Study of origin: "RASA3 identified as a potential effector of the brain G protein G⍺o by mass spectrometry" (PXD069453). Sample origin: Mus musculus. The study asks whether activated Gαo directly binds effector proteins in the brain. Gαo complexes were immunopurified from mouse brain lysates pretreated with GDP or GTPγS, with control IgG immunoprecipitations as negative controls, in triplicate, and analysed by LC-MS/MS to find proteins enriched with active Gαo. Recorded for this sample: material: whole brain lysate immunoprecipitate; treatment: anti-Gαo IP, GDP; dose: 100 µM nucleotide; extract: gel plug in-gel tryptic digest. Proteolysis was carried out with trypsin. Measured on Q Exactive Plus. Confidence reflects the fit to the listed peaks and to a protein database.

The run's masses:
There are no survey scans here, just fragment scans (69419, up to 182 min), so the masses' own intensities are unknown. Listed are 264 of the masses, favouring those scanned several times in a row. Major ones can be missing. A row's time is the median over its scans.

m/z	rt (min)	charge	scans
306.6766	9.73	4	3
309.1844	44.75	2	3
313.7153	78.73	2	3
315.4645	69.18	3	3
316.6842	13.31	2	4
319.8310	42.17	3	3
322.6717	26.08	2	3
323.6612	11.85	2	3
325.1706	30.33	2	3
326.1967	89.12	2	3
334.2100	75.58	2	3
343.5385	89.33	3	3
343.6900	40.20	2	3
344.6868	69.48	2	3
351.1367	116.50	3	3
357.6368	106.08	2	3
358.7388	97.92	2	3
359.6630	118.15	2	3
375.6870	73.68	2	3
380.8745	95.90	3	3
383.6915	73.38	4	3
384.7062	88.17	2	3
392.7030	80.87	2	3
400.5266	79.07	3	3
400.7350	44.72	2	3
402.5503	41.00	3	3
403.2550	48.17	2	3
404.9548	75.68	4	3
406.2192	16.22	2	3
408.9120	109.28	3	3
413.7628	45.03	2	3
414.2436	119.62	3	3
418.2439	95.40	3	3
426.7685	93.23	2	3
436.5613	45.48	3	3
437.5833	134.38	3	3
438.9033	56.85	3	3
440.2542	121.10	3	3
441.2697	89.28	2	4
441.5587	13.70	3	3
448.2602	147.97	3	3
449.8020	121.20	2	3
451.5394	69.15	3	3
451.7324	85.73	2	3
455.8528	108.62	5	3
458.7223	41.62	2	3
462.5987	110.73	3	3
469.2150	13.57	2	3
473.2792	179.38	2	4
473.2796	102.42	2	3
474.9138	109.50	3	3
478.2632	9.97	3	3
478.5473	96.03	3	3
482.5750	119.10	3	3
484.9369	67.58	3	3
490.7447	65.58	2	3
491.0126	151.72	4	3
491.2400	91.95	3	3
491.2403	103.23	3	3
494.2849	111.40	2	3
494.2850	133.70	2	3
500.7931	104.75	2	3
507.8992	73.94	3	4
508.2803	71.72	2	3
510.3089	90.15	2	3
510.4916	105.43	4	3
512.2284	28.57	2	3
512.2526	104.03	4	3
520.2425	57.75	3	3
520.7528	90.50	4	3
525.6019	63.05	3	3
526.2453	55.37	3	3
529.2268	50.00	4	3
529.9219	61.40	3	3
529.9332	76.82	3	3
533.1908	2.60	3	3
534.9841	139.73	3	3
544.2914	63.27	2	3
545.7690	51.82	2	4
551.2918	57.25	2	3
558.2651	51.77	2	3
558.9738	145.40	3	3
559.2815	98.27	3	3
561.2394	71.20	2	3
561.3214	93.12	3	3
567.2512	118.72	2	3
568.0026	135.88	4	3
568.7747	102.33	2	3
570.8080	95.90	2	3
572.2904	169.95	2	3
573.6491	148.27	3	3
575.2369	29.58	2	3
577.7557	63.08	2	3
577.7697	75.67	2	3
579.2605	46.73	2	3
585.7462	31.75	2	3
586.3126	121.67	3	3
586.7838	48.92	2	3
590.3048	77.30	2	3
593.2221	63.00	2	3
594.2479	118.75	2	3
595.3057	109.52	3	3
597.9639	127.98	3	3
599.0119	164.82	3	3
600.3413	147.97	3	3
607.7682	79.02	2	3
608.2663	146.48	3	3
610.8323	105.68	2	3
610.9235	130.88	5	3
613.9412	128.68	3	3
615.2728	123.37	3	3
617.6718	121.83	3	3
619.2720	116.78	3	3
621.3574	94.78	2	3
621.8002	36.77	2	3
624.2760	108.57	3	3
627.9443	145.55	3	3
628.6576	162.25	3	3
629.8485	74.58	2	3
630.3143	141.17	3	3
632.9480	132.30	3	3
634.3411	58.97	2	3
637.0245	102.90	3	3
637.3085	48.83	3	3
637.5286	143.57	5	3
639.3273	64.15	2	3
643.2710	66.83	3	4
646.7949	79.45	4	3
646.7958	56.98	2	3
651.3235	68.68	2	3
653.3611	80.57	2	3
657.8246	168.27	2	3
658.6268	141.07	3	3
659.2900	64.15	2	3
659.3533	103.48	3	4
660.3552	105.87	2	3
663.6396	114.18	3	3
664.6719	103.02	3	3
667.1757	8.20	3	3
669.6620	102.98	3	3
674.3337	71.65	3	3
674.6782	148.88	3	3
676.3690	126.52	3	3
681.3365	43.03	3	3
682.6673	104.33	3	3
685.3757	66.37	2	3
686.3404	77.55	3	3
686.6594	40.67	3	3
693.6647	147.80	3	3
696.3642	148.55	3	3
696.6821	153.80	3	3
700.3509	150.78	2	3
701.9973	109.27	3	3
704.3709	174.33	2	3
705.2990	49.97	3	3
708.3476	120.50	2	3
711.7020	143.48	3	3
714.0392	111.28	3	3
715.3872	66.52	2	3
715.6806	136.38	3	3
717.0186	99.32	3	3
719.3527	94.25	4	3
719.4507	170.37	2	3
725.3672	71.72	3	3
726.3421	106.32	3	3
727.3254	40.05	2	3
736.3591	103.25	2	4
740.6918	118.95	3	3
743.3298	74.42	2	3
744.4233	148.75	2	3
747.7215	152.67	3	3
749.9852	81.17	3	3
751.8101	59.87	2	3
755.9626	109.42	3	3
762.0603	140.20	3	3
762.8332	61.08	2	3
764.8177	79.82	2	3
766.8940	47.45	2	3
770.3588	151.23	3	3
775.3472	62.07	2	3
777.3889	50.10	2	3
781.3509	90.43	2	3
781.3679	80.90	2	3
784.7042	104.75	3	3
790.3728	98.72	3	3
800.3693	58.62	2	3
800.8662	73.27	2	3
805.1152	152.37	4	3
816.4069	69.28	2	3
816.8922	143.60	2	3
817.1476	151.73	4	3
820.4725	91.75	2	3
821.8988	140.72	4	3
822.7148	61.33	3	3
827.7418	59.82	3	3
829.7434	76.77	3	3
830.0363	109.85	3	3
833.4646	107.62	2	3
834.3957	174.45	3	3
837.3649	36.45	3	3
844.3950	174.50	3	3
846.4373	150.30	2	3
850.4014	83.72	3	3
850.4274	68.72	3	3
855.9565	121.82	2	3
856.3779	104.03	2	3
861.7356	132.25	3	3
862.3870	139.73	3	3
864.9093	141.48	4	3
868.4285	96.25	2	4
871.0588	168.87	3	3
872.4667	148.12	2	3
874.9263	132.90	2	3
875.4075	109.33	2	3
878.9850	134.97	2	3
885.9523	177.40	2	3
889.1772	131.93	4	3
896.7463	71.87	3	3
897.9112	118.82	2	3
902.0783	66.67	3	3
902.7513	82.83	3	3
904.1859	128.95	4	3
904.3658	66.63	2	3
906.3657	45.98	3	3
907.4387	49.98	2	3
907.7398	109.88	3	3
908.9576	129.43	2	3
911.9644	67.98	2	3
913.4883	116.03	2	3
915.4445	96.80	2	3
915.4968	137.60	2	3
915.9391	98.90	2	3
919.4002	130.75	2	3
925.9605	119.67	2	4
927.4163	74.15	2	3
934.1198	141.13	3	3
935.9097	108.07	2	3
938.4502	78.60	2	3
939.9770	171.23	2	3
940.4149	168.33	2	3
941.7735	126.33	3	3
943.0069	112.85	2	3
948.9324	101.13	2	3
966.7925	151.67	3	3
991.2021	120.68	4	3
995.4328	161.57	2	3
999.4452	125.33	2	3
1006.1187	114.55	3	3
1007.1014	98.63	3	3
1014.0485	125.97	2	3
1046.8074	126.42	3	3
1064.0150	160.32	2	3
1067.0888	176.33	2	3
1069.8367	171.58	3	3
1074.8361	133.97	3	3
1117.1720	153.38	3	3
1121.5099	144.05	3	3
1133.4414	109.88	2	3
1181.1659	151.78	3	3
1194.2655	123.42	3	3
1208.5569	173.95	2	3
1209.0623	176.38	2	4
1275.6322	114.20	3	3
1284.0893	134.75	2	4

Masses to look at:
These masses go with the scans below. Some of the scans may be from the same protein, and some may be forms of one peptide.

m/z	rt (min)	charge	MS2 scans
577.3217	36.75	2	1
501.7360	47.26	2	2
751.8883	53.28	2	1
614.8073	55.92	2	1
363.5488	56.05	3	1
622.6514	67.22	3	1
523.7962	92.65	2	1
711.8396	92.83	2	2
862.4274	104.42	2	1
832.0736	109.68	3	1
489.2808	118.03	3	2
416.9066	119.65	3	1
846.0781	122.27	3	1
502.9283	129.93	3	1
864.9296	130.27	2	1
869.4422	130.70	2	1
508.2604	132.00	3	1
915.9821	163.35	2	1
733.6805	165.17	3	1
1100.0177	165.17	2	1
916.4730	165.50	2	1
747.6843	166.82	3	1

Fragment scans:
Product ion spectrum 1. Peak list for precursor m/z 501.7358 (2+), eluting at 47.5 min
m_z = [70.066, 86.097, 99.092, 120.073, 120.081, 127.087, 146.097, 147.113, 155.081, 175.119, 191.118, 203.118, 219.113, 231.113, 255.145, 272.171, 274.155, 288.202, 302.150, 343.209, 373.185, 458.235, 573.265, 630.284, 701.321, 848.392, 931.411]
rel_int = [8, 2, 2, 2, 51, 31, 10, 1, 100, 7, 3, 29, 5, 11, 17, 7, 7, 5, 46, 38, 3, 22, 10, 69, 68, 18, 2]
Peak identities: 175.119 [y1+], 272.171 [y2+], 343.209 [y3+], 458.235 [y4+], 573.265 [y5+], 630.284 [y6+], 701.321 [y7+], 848.392 [y8+], 155.081 [b2+], 302.150 [b3+], 373.185 [b4+], 255.145 [y2-NH3+], 127.087 [a2+], 274.155 [a3+], 191.118 [internal FA-CO], 219.113 [internal FA], 70.066 [immonium P], 120.081 [immonium F]
Rank 1: PGFAGDDAPR
Certainty: very likely

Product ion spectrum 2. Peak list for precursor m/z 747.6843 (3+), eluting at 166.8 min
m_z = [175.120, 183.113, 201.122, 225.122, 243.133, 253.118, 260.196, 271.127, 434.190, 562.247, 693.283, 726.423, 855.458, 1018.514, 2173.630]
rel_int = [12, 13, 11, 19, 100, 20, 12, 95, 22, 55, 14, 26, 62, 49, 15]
Peak identities: 260.196 [y2+], 855.458 [y7+], 1018.514 [y8+], 271.127 [b2+], 434.190 [b3+], 562.247 [b4+], 693.283 [b5+], 253.118 [b2-H2O+], 243.133 [a2+]
Rank 1: [+42.0106]-DLYQMSDSQLYEAFTFLK
Certainty: toss-up
From: Dihydropyrimidinase-related protein 1 (Crmp1, P97427), if the peptide is right

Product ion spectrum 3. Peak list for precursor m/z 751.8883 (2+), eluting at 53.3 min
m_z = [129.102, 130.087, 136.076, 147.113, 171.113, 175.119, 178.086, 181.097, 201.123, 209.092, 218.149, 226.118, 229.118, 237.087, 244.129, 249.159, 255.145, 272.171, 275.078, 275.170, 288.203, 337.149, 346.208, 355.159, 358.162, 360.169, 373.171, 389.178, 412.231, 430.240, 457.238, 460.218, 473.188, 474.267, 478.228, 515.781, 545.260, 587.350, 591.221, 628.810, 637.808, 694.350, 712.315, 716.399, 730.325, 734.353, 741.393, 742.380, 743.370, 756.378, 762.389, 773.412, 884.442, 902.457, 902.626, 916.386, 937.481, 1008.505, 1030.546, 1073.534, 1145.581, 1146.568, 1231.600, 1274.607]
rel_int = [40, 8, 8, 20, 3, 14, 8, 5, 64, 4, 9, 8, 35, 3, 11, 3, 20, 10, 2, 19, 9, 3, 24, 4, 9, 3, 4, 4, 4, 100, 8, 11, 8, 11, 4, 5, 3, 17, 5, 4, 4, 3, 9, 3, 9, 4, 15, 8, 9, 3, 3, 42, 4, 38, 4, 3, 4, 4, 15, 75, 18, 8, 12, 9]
Peak identities: 175.119 [y1+], 272.171 [y2+], 430.240 [y4+], 741.393 [y7+], 209.092 [b2+], 478.228 [b5+], 762.389 [b8+], 1073.534 [b11+], 1231.600 [b13+], 255.145 [y2-NH3+], 412.231 [y4-H2O+], 937.481 [y9-NH3+], 389.178 [b4-H2O+], 460.218 [b5-H2O+], 181.097 [a2+], 743.370 [prec-NH3++], 226.118 [internal TAA-H2O], 244.129 [internal TAA], 373.171 [internal VDAS]
Rank 1: [-17.0265]-QPPTAAGRPVDASPR
Certainty: near certain
From: Cytoplasmic dynein 1 light intermediate chain 1 (Dync1li1, Q8R1Q8)

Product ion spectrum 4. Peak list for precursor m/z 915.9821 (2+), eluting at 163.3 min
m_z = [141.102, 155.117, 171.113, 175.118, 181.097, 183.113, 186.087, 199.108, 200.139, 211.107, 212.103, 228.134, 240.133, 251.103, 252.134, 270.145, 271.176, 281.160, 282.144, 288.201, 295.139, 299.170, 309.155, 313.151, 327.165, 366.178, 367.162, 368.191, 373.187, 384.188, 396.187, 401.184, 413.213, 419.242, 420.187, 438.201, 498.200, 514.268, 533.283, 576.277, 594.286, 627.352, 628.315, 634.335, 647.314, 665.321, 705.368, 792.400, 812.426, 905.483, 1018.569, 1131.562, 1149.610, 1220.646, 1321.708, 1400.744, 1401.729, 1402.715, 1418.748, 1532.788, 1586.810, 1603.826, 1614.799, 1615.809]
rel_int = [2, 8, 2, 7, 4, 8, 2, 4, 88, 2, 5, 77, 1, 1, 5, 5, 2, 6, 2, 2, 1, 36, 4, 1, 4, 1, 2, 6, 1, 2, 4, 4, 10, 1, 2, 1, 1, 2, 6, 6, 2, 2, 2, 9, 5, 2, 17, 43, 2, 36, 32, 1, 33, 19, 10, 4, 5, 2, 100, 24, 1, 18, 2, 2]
Peak identities: 175.118 [y1+], 288.201 [y2+], 419.242 [y3+], 533.283 [y4+], 634.335 [y5+], 705.368 [y6+], 792.400 [y7+], 905.483 [y8+], 1018.569 [y9+], 1149.610 [y10+], 1220.646 [y11+], 1418.748 [y13+], 1532.788 [y14+], 1603.826 [y15+], 228.134 [b2+], 299.170 [b3+], 413.213 [b4+], 1400.744 [y13-H2O+], 1401.729 [y13-NH3+], 1586.810 [y15-NH3+], 211.107 [b2-NH3+], 281.160 [b3-H2O+], 282.144 [b3-NH3+], 396.187 [b4-NH3+], 594.286 [b6-NH3+], 665.321 [b7-NH3+], 200.139 [a2+], 271.176 [a3+], 171.113 [internal PT-CO], 181.097 [internal PT-H2O], 186.087 [internal AN], 199.108 [internal PT], 212.103 [internal NP], 252.134 [internal PTA-H2O], 270.145 [internal PTA], 295.139 [internal NPT-H2O], 313.151 [internal NPT], 384.188 [internal ANPT], 401.184 [internal PTAM], 514.268 [internal PTAML], 627.352 [internal PTAMLL]
Rank 1: NIANPTAMLLSATNMLR
Certainty: near certain
From: Isocitrate dehydrogenase [NAD] subunit, mitochondrial (Idh3b, Q91VA7)

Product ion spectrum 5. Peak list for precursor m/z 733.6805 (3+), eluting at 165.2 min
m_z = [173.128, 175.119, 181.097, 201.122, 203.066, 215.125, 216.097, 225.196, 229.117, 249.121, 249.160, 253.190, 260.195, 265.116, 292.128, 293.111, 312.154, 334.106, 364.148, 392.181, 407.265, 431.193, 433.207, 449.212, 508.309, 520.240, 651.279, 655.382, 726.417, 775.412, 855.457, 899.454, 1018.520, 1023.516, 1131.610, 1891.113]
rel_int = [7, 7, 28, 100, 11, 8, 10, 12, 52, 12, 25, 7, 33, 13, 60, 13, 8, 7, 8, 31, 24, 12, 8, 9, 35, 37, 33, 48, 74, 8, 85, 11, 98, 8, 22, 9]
Peak identities: 260.195 [y2+], 407.265 [y3+], 508.309 [y4+], 655.382 [y5+], 726.417 [y6+], 855.457 [y7+], 1018.520 [y8+], 1131.610 [y9+], 229.117 [b2+], 392.181 [b3+], 520.240 [b4+], 651.279 [b5+], 201.122 [a2+], 203.066 [internal SD], 216.097 [internal SQ], 249.121 [internal FT], 265.116 [internal YE-CO], 292.128 [internal YQ], 293.111 [internal YE], 334.106 [internal MSD], 364.148 [internal YEA]
Rank 1: DLYQMSDSQLYEAFTFLK
Certainty: near certain
From: Dihydropyrimidinase-related protein 1 (Crmp1, P97427)

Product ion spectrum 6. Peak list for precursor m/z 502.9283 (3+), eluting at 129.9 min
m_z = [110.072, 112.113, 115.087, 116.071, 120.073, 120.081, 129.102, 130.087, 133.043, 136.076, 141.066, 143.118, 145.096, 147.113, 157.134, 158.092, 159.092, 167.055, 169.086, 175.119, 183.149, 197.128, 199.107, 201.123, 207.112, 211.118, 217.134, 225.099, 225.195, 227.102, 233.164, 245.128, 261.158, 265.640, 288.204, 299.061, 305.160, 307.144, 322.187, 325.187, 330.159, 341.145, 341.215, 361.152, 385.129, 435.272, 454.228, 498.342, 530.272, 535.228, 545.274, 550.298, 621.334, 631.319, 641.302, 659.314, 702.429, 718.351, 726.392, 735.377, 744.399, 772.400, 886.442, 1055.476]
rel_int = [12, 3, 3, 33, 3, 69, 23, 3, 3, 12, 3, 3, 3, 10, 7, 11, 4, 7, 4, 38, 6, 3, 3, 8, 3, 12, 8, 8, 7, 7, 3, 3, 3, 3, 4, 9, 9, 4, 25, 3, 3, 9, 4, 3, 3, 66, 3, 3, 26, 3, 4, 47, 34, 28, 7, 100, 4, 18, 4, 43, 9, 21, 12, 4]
Peak identities: 175.119 [y1+], 322.187 [y2+], 435.272 [y3+], 550.298 [y4+], 621.334 [y5+], 735.377 [y6+], 530.272 [b4+], 265.640 [b4++], 659.314 [b5+], 330.159 [b5++], 772.400 [b6+], 886.442 [b7+], 158.092 [y1-NH3+], 305.160 [y2-NH3+], 718.351 [y6-NH3+], 641.302 [b5-H2O+], 1055.476 [b9-NH3+], 631.319 [a5+], 744.399 [a6+], 233.164 [internal LF-CO], 261.158 [internal LF], 120.081 [immonium F]
Rank 1: [+26.0157]-ARFEELNADLFR
Certainty: toss-up
From: Heat shock cognate 71 kDa protein (Hspa8, P63017) (or a close relative), if the peptide is right

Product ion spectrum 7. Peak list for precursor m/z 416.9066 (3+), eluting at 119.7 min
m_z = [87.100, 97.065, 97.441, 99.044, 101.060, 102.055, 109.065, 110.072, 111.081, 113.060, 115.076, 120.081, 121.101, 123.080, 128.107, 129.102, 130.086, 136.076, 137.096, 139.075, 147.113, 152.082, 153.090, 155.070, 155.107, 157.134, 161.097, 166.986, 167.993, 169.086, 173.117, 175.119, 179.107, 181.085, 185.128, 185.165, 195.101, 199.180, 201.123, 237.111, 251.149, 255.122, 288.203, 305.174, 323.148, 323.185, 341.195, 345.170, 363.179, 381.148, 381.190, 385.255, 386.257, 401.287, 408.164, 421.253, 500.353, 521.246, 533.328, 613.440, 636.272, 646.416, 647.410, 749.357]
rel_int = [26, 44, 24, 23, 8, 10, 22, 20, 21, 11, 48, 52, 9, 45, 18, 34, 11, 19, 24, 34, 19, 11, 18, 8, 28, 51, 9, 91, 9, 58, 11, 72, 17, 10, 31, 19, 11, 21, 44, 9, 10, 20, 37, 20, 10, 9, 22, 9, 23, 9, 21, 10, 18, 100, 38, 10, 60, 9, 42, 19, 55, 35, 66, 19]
Peak identities: 175.119 [y1+], 288.203 [y2+], 401.287 [y3+], 500.353 [y4+], 613.440 [y5+], 408.164 [b3+], 521.246 [b4+], 636.272 [b5+], 749.357 [b6+], 152.082 [a1+], 110.072 [immonium H]
Rank 1: [+42.0106]-HNNLDLVIIR
Certainty: very likely
From: Isocitrate dehydrogenase [NAD] subunit, mitochondrial (Idh3b, Q91VA7)

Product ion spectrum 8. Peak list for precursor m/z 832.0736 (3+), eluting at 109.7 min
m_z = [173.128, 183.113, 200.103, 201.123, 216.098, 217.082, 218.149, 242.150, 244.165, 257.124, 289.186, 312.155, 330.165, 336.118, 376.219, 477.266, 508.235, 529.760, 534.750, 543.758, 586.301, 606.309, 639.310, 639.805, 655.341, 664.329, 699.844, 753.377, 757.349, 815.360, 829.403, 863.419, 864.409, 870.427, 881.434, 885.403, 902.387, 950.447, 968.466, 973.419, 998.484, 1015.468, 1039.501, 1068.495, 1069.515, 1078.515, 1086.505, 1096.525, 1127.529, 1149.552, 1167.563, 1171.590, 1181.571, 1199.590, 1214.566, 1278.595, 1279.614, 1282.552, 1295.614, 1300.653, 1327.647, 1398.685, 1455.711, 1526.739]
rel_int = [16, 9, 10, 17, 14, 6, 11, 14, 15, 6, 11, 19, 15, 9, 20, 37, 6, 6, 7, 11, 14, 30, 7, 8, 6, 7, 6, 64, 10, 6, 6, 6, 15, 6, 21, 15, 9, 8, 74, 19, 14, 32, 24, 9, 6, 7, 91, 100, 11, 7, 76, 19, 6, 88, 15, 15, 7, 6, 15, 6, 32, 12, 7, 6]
Peak identities: 218.149 [y2+], 289.186 [y3+], 376.219 [y4+], 477.266 [y5+], 606.309 [y6+], 753.377 [y7+], 881.434 [y8+], 968.466 [y9+], 1039.501 [y10+], 1096.525 [y11+], 1167.563 [y12+], 1295.614 [y13+], 201.123 [b2+], 330.165 [b3+], 829.403 [b7+], 1015.468 [b9+], 508.235 [b9++], 1086.505 [b10+], 543.758 [b10++], 1199.590 [b11+], 1327.647 [b12+], 664.329 [b12++], 1398.685 [b13+], 699.844 [b13++], 1455.711 [b14+], 1526.739 [b15+], 863.419 [y8-H2O+], 864.409 [y8-NH3+], 1078.515 [y11-H2O+], 1149.552 [y12-H2O+], 1278.595 [y13-NH3+], 639.310 [y13-H2O++], 639.805 [y13-NH3++], 183.113 [b2-H2O+], 312.155 [b3-H2O+], 1068.495 [b10-H2O+], 534.750 [b10-H2O++], 1181.571 [b11-H2O+], 173.128 [a2+], 1171.590 [a11+], 200.103 [internal QA], 216.098 [internal SQ], 217.082 [internal SE], 242.150 [internal LQ], 257.124 [internal QAG]
Rank 1: LSELDDRADALQAGASQFETSAAK
Certainty: near certain
From: Vesicle-associated membrane protein 2 (Vamp2, P63044) (or a close relative)

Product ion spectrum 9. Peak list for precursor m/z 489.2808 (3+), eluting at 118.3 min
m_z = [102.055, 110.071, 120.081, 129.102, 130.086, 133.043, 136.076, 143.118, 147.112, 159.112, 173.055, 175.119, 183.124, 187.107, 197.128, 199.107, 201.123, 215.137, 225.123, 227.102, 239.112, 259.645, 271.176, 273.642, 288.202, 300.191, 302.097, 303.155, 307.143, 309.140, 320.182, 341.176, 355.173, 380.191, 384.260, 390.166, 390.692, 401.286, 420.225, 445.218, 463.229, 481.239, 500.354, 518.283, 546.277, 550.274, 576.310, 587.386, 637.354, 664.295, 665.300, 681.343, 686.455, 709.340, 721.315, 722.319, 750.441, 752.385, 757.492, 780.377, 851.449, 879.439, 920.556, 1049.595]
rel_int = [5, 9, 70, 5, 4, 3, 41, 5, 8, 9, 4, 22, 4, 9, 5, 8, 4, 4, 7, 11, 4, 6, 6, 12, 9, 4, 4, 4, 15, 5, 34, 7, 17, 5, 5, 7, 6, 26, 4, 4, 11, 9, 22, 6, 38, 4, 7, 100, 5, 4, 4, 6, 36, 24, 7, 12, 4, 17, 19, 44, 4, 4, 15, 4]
Peak identities: -
Rank 1: unknown

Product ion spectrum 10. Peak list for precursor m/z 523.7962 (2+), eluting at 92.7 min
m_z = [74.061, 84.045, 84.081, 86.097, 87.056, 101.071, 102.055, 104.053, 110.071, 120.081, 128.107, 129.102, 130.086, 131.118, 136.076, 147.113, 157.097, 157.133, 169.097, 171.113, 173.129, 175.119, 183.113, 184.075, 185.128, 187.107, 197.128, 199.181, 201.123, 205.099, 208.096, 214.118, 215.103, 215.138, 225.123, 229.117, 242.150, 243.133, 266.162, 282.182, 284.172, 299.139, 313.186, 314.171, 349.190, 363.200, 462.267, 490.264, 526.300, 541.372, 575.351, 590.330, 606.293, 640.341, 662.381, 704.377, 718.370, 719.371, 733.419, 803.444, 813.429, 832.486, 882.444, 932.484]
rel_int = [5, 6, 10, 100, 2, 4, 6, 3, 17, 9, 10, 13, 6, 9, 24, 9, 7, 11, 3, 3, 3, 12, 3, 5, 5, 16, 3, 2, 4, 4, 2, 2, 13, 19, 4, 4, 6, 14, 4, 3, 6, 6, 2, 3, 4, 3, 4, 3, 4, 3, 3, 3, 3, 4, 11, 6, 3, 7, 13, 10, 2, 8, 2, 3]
Peak identities: 175.119 [y1+], 363.200 [y3+], 462.267 [y4+], 575.351 [y5+], 662.381 [y6+], 733.419 [y7+], 832.486 [y8+], 215.103 [b2+], 314.171 [b3+], 187.107 [a2+], 74.061 [immonium T], 86.097 [immonium L/I]
Rank 1: DVVASLVSTR
Certainty: near certain
From: Neogenin (Neo1, P97798)

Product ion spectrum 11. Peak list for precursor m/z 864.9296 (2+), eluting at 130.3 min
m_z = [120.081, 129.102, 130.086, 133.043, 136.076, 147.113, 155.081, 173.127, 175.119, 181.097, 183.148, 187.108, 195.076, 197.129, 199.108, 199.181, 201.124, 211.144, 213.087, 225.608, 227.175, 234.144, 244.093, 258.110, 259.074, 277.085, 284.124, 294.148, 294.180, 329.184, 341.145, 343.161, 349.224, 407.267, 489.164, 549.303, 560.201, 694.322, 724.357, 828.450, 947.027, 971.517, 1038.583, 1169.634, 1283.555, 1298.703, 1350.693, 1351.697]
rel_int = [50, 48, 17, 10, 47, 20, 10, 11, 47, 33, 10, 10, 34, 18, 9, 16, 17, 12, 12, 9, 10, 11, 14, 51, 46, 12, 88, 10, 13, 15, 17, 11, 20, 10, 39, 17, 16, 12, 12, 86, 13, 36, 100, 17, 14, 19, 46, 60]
Peak identities: -
Rank 1: unassigned

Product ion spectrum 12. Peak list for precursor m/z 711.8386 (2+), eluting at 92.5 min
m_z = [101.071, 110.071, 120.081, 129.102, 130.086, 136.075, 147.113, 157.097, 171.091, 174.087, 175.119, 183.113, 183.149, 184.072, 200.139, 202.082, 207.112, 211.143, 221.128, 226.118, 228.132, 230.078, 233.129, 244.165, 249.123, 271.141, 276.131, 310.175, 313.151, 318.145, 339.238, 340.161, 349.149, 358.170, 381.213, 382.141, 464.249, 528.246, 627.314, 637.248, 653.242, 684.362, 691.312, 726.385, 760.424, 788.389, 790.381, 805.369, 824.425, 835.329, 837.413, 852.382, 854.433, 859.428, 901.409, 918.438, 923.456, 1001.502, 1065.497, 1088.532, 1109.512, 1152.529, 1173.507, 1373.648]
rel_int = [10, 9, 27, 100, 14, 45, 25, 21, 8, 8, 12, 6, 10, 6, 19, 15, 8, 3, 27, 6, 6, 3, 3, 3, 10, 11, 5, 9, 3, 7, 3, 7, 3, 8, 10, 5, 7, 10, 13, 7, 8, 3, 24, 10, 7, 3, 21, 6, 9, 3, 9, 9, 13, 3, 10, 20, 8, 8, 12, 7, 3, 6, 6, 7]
Peak identities: 147.113 [y1+], 310.175 [y2+], 381.213 [y3+], 528.246 [y4+], 691.312 [y5+], 790.381 [y6+], 918.438 [y7+], 1065.497 [y8+], 1152.529 [y9+], 157.097 [b2+], 271.141 [b3+], 358.170 [b4+], 130.086 [y1-NH3+], 464.249 [y4-CH4SO+], 627.314 [y5-CH4SO+], 726.385 [y6-CH4SO+], 854.433 [y7-CH4SO+], 901.409 [y7-NH3+], 1001.502 [y8-CH4SO+], 1088.532 [y9-CH4SO+], 340.161 [b4-H2O+], 129.102 [a2+], 174.087 [internal NS-CO], 184.072 [internal NS-H2O], 200.139 [internal QV-CO], 202.082 [internal NS], 228.132 [internal QV], 276.131 [internal FQ], 349.149 [internal NSF], 382.141 [internal YM[+15.9949]A], 101.071 [immonium Q], 120.081 [immonium F], 136.075 [immonium Y]
Rank 1: GVNSFQVYM[+15.9949]AYK
Certainty: near certain
From: Dihydropyrimidinase-related protein 1 (Crmp1, P97427)

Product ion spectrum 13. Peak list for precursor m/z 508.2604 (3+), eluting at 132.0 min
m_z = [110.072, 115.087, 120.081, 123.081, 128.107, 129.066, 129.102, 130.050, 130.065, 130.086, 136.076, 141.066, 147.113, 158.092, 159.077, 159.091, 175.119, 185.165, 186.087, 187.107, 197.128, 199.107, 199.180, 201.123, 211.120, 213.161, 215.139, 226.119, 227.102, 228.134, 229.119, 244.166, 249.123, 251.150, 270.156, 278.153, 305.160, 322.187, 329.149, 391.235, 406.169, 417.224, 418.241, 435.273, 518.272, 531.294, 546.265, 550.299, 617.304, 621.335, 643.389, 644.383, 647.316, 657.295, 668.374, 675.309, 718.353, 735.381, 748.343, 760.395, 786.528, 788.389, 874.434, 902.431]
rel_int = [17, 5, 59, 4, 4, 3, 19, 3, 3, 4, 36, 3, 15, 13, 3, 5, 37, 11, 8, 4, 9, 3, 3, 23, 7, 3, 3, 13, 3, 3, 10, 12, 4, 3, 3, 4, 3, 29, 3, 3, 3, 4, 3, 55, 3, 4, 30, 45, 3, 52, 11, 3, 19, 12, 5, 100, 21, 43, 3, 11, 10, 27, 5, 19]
Peak identities: 175.119 [y1+], 322.187 [y2+], 435.273 [y3+], 550.299 [y4+], 621.335 [y5+], 735.381 [y6+], 270.156 [b2+], 417.224 [b3+], 546.265 [b4+], 675.309 [b5+], 788.389 [b6+], 902.431 [b7+], 158.092 [y1-NH3+], 305.160 [y2-NH3+], 418.241 [y3-NH3+], 718.353 [y6-NH3+], 657.295 [b5-H2O+], 329.149 [b5-H2O++], 518.272 [a4+], 647.316 [a5+], 760.395 [a6+], 186.087 [internal NA], 201.123 [internal DL-CO], 228.134 [internal LN], 229.119 [internal DL], 120.081 [immonium F]
Rank 1: [+42.0106]-ARFEELNADLFR
Certainty: very likely
From: Heat shock cognate 71 kDa protein (Hspa8, P63017) (or a close relative)

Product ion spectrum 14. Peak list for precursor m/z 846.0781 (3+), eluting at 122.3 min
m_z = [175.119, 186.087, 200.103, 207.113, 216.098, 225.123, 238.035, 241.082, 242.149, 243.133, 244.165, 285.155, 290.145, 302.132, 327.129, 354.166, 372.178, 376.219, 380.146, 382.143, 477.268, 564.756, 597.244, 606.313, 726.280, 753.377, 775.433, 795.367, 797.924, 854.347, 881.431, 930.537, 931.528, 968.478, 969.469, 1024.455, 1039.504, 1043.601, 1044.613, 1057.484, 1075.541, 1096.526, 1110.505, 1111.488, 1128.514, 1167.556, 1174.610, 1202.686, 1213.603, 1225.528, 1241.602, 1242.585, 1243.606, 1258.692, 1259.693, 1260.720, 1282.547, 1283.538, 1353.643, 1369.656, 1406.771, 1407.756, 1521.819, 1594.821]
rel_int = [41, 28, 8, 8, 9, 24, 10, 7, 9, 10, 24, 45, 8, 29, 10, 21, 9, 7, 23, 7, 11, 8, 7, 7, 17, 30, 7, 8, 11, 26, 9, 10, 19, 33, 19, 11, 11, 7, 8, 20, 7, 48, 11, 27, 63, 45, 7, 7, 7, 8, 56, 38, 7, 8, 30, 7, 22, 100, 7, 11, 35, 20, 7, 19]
Relative to scan 8, the neutral mass is about 42.01 Da heavier. Recurring here: scan 8's y5+, y6+, y7+, y8+, y9+, y10+, y11+ and y12+. Shifted by that mass, divided by the ion's charge: scan 8's b2+ to 243.133, b3+ to 372.178, b9+ to 1057.484, b10+ to 1128.514, b10++ to 564.756.
Peak identities: 376.219 [y4+], 477.268 [y5+], 606.313 [y6+], 753.377 [y7+], 881.431 [y8+], 968.478 [y9+], 1039.504 [y10+], 1096.526 [y11+], 1167.556 [y12+], 243.133 [b2+], 372.178 [b3+], 1057.484 [b9+], 1128.514 [b10+], 564.756 [b10++], 1241.602 [b11+], 1369.656 [b12+], 225.123 [b2-H2O+], 354.166 [b3-H2O+], 1110.505 [b10-H2O+], 1111.488 [b10-NH3+], 1213.603 [a11+], 200.103 [internal AGA], 216.098 [internal GAS]
Rank 1: [+42.0106]-LSELDDRADALQAGASQFETSAAK
Certainty: very likely
From: Vesicle-associated membrane protein 2 (Vamp2, P63044) (or a close relative)

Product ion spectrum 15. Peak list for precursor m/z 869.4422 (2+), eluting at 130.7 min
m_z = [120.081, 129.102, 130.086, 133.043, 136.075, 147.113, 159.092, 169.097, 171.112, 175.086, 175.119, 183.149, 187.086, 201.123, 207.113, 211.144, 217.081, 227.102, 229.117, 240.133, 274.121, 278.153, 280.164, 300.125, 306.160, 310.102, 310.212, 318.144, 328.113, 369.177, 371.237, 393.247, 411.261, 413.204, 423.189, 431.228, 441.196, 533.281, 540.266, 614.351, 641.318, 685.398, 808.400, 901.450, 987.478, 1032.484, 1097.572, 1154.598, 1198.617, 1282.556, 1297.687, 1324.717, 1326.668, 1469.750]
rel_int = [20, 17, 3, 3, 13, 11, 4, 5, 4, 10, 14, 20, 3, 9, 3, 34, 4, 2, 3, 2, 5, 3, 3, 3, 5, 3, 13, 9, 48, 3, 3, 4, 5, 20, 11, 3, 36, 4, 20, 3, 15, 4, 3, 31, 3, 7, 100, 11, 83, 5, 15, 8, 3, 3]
Peak identities: 175.119 [y1+], 533.281 [y4+], 901.450 [y8+], 1097.572 [y10+], 1198.617 [y11+], 1297.687 [y12+], 328.113 [b3+], 441.196 [b4+], 540.266 [b5+], 641.318 [b6+], 310.102 [b3-H2O+], 423.189 [b4-H2O+], 413.204 [a4+], 169.097 [internal PA], 183.149 [internal PL-CO], 201.123 [internal VT], 211.144 [internal PL], 240.133 [internal PAA], 310.212 [internal PLV], 369.177 [internal PAAE], 411.261 [internal PLVT], 120.081 [immonium F]
Rank 1: DDPLVTPVPAAENPFR
Certainty: very likely
From: Guanine nucleotide-binding protein G(I)/G(S)/G(O) subunit gamma-8 (Gng8, P63078)

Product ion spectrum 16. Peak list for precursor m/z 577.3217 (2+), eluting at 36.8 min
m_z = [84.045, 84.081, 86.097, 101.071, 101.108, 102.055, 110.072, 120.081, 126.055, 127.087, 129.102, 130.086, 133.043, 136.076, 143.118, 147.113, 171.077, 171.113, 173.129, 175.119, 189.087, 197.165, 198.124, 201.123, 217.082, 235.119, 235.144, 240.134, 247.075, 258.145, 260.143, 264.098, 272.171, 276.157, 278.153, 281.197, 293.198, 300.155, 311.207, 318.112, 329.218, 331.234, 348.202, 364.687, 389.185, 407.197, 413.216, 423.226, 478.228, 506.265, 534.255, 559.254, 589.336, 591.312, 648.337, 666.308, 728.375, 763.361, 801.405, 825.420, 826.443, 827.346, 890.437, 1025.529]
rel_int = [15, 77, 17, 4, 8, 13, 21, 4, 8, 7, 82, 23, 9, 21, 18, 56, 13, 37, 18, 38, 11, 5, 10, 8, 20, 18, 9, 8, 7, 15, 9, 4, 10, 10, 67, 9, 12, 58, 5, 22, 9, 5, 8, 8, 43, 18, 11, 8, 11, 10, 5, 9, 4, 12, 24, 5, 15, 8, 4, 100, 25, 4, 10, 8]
Peak identities: 175.119 [y1+], 478.228 [y4+], 591.312 [y5+], 728.375 [y6+], 364.687 [y6++], 825.420 [y7+], 413.216 [y7++], 1025.529 [y9+], 329.218 [b3+], 198.124 [b2-H2O+], 311.207 [b3-H2O+], 101.108 [a1+], 348.202 [internal IPH], 84.081 [immonium K-NH3], 86.097 [immonium L/I], 110.072 [immonium H]
Rank 1: KSIPHITSDR
Certainty: near certain
From: Dihydropyrimidinase-related protein 1 (Crmp1, P97427)

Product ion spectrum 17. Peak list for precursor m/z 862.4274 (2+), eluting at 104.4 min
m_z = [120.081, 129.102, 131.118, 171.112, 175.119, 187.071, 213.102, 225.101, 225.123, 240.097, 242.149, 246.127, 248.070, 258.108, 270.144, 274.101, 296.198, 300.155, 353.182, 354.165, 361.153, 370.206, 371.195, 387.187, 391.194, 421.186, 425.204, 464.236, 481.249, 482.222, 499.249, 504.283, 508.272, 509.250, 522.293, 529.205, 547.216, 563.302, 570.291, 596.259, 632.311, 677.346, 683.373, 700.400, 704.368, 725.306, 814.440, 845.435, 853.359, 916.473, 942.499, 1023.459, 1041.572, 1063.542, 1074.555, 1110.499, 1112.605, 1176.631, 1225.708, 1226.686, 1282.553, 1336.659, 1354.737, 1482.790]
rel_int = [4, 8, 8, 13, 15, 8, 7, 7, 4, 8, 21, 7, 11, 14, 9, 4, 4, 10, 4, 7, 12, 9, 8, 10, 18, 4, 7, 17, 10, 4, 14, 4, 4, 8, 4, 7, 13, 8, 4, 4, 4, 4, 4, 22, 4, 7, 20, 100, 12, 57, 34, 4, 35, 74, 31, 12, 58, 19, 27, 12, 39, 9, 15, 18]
Peak identities: -
Rank 1: not identified

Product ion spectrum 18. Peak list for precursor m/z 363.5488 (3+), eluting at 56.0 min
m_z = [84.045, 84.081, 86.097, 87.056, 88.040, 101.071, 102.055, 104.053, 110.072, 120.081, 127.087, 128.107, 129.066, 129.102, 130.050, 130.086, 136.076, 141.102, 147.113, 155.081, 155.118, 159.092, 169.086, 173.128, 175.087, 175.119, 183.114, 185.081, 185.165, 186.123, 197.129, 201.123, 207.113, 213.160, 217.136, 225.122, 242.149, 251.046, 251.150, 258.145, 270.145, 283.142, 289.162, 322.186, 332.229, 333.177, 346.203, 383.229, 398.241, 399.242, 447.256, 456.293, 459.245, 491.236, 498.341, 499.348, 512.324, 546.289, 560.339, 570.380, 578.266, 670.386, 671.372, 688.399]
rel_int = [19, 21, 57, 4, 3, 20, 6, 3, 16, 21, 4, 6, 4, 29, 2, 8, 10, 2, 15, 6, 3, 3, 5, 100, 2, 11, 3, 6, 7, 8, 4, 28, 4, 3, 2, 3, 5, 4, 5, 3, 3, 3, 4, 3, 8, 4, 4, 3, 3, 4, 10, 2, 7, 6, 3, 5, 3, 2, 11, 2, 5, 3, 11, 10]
Peak identities: 147.113 [y1+], 332.229 [y3+], 447.256 [y4+], 560.339 [y5+], 688.399 [y6+], 201.123 [b2+], 129.102 [y1-H2O+], 130.086 [y1-NH3+], 670.386 [y6-H2O+], 671.372 [y6-NH3+], 183.114 [b2-H2O+], 270.145 [b3-H2O+], 383.229 [b4-H2O+], 173.128 [a2+], 186.123 [internal GK], 242.149 [internal LQ], 84.045 [immonium Q-NH3], 84.081 [immonium K-NH3], 86.097 [immonium L/I], 88.040 [immonium D], 101.071 [immonium Q]
Rank 1: TVSLQIDGKK
Certainty: near certain
From: GTP-binding protein Di-Ras2 (Diras2, Q5PR73)

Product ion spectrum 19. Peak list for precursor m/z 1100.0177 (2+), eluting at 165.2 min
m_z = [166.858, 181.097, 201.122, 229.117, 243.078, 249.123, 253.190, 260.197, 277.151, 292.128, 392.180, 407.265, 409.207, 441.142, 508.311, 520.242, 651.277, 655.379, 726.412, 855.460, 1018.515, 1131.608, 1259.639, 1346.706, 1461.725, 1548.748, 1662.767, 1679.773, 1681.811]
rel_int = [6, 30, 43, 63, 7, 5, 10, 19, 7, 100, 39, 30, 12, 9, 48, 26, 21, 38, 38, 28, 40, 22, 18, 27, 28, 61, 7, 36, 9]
Same neutral mass as scan 5, at another charge and at about the same time. Shared peaks include scan 5's y2+, y3+, y4+, y5+, y6+, y7+, y8+ and y9+.
Peak identities: 260.197 [y2+], 407.265 [y3+], 508.311 [y4+], 655.379 [y5+], 726.412 [y6+], 855.460 [y7+], 1018.515 [y8+], 1131.608 [y9+], 1346.706 [y11+], 1461.725 [y12+], 1548.748 [y13+], 1679.773 [y14+], 229.117 [b2+], 392.180 [b3+], 520.242 [b4+], 651.277 [b5+], 1662.767 [y14-NH3+], 201.122 [a2+], 249.123 [internal FT], 277.151 [internal LY], 292.128 [internal YQ]
Rank 1: DLYQMSDSQLYEAFTFLK
Certainty: near certain
From: Dihydropyrimidinase-related protein 1 (Crmp1, P97427)

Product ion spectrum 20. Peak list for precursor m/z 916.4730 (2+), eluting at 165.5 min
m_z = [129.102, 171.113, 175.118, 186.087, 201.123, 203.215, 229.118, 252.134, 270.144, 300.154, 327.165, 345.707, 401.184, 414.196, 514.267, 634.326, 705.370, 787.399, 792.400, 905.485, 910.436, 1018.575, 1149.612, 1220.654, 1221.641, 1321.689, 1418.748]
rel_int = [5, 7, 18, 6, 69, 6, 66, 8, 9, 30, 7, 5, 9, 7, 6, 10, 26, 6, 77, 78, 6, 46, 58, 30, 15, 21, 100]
Compared with scan 4, the neutral mass is about 0.98 Da heavier. The peaks in common include scan 4's y5+, y6+, y7+, y8+, y9+, y10+, y11+ and y13+. Moved by the same mass: that scan's b2+ to 229.118, b3+ to 300.154, b4+ to 414.196.
Peak identities: 175.118 [y1+], 634.326 [y5+], 705.370 [y6+], 792.400 [y7+], 905.485 [y8+], 1018.575 [y9+], 1149.612 [y10+], 1220.654 [y11+], 1321.689 [y12+], 1418.748 [y13+], 229.118 [b2+], 300.154 [b3+], 414.196 [b4+], 910.436 [b9-NH3+], 201.123 [a2+], 186.087 [internal AN], 252.134 [internal PTA-H2O], 270.144 [internal PTA], 401.184 [internal PTAM], 514.267 [internal PTAML]
Rank 1: N[+0.9840]IANPTAMLLSATNMLR
Certainty: very likely
From: Isocitrate dehydrogenase [NAD] subunit, mitochondrial (Idh3b, Q91VA7)

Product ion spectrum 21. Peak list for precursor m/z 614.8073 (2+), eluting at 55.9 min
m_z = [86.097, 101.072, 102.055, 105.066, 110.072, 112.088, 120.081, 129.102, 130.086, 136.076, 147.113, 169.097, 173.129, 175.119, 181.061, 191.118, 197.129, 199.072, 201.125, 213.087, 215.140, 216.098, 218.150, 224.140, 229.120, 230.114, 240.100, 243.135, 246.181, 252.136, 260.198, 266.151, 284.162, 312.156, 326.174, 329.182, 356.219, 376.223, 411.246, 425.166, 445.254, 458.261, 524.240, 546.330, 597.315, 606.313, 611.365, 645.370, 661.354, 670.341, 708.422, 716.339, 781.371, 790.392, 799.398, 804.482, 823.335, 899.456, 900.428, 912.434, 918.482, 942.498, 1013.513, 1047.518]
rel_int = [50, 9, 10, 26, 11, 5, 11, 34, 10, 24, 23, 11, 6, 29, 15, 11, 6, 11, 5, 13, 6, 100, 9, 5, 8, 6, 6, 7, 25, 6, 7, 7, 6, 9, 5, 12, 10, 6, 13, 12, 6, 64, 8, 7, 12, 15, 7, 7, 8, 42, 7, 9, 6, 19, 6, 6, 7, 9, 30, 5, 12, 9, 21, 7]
Peak identities: 147.113 [y1+], 246.181 [y2+], 458.261 [y4+], 670.341 [y6+], 900.428 [y8+], 1013.513 [y9+], 216.098 [b2+], 329.182 [b3+], 129.102 [y1-H2O+], 130.086 [y1-NH3+], 781.371 [y7-H2O+], 199.072 [b2-NH3+], 312.156 [b3-NH3+], 197.129 [internal IT-H2O], 213.087 [internal PD], 215.140 [internal IT], 425.166 [internal PDPD], 86.097 [immonium L/I], 101.072 [immonium Q], 102.055 [immonium E]
Rank 1: SQITEPDPDVK
Certainty: near certain
From: Protein IMPACT (Impact, O55091)

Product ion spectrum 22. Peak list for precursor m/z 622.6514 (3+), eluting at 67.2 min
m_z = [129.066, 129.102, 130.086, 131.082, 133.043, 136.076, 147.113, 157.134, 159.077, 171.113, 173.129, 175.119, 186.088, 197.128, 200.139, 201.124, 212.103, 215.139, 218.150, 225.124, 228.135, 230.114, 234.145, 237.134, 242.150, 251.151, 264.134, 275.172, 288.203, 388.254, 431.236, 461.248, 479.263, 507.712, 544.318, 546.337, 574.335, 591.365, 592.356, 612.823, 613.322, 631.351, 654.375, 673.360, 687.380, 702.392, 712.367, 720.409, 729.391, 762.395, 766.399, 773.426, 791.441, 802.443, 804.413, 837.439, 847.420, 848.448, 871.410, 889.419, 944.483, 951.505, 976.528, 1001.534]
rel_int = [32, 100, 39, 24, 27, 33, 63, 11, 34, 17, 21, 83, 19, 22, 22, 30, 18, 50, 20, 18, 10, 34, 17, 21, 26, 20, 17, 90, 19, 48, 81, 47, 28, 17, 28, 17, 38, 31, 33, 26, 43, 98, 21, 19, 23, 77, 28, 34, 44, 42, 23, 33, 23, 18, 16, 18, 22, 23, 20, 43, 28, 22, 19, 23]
Peak identities: 175.119 [y1+], 673.360 [y5+], 804.413 [y14++], 136.076 [immonium Y]
Rank 1: QQIGSSAMPYKRNPMR as its M+2 isotope
Certainty: toss-up
Other candidates: QQQM[+15.9949]AALTKEKDELSK as its M+2 isotope (long shot)
From: Adenylosuccinate lyase (Adsl, P54822), if the peptide is right

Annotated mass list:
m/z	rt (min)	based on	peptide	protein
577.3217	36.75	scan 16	KSIPHITSDR	Crmp1
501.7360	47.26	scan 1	PGFAGDDAPR	-
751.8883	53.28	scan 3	[-17.0265]-QPPTAAGRPVDASPR	Dync1li1
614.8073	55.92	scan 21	SQITEPDPDVK	Impact
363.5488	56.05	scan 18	TVSLQIDGKK	Diras2
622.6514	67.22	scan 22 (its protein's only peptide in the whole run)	QQIGSSAMPYKRNPMR as its M+2 isotope (only a guess)	Adsl, if the peptide is right (rests on one peptide)
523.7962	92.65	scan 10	DVVASLVSTR	Neo1
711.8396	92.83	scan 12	GVNSFQVYM[+15.9949]AYK	Crmp1
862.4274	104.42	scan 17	unknown	-
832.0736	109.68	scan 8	LSELDDRADALQAGASQFETSAAK	Vamp2 (or a close relative)
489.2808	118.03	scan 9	unknown	-
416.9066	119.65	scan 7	[+42.0106]-HNNLDLVIIR	Idh3b
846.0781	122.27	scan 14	[+42.0106]-LSELDDRADALQAGASQFETSAAK	Vamp2 (or a close relative)
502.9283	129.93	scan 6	[+26.0157]-ARFEELNADLFR (uncertain)	Hspa8 (or a close relative), if the peptide is right
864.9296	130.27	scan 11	unknown	-
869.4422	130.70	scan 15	DDPLVTPVPAAENPFR	Gng8
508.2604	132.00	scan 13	[+42.0106]-ARFEELNADLFR	Hspa8 (or a close relative)
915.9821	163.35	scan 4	NIANPTAMLLSATNMLR	Idh3b
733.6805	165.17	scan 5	DLYQMSDSQLYEAFTFLK	Crmp1
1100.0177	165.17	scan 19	DLYQMSDSQLYEAFTFLK	Crmp1
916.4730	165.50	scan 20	N[+0.9840]IANPTAMLLSATNMLR	Idh3b
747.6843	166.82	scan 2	[+42.0106]-DLYQMSDSQLYEAFTFLK (only a guess)	Crmp1, if the peptide is right

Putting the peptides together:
- Scans 4, 7 and 20: 2 peptides of Isocitrate dehydrogenase [NAD] subunit, mitochondrial (Idh3b, Q91VA7). These scans cover residues 154-163 and 317-333 of its 384 residues.
- Scans 5, 12, 16 and 19: 3 peptides of Dihydropyrimidinase-related protein 1 (Crmp1, P97427). These scans cover residues 7-16 and 160-189 of its 572 residues. Scan 2 may belong here too.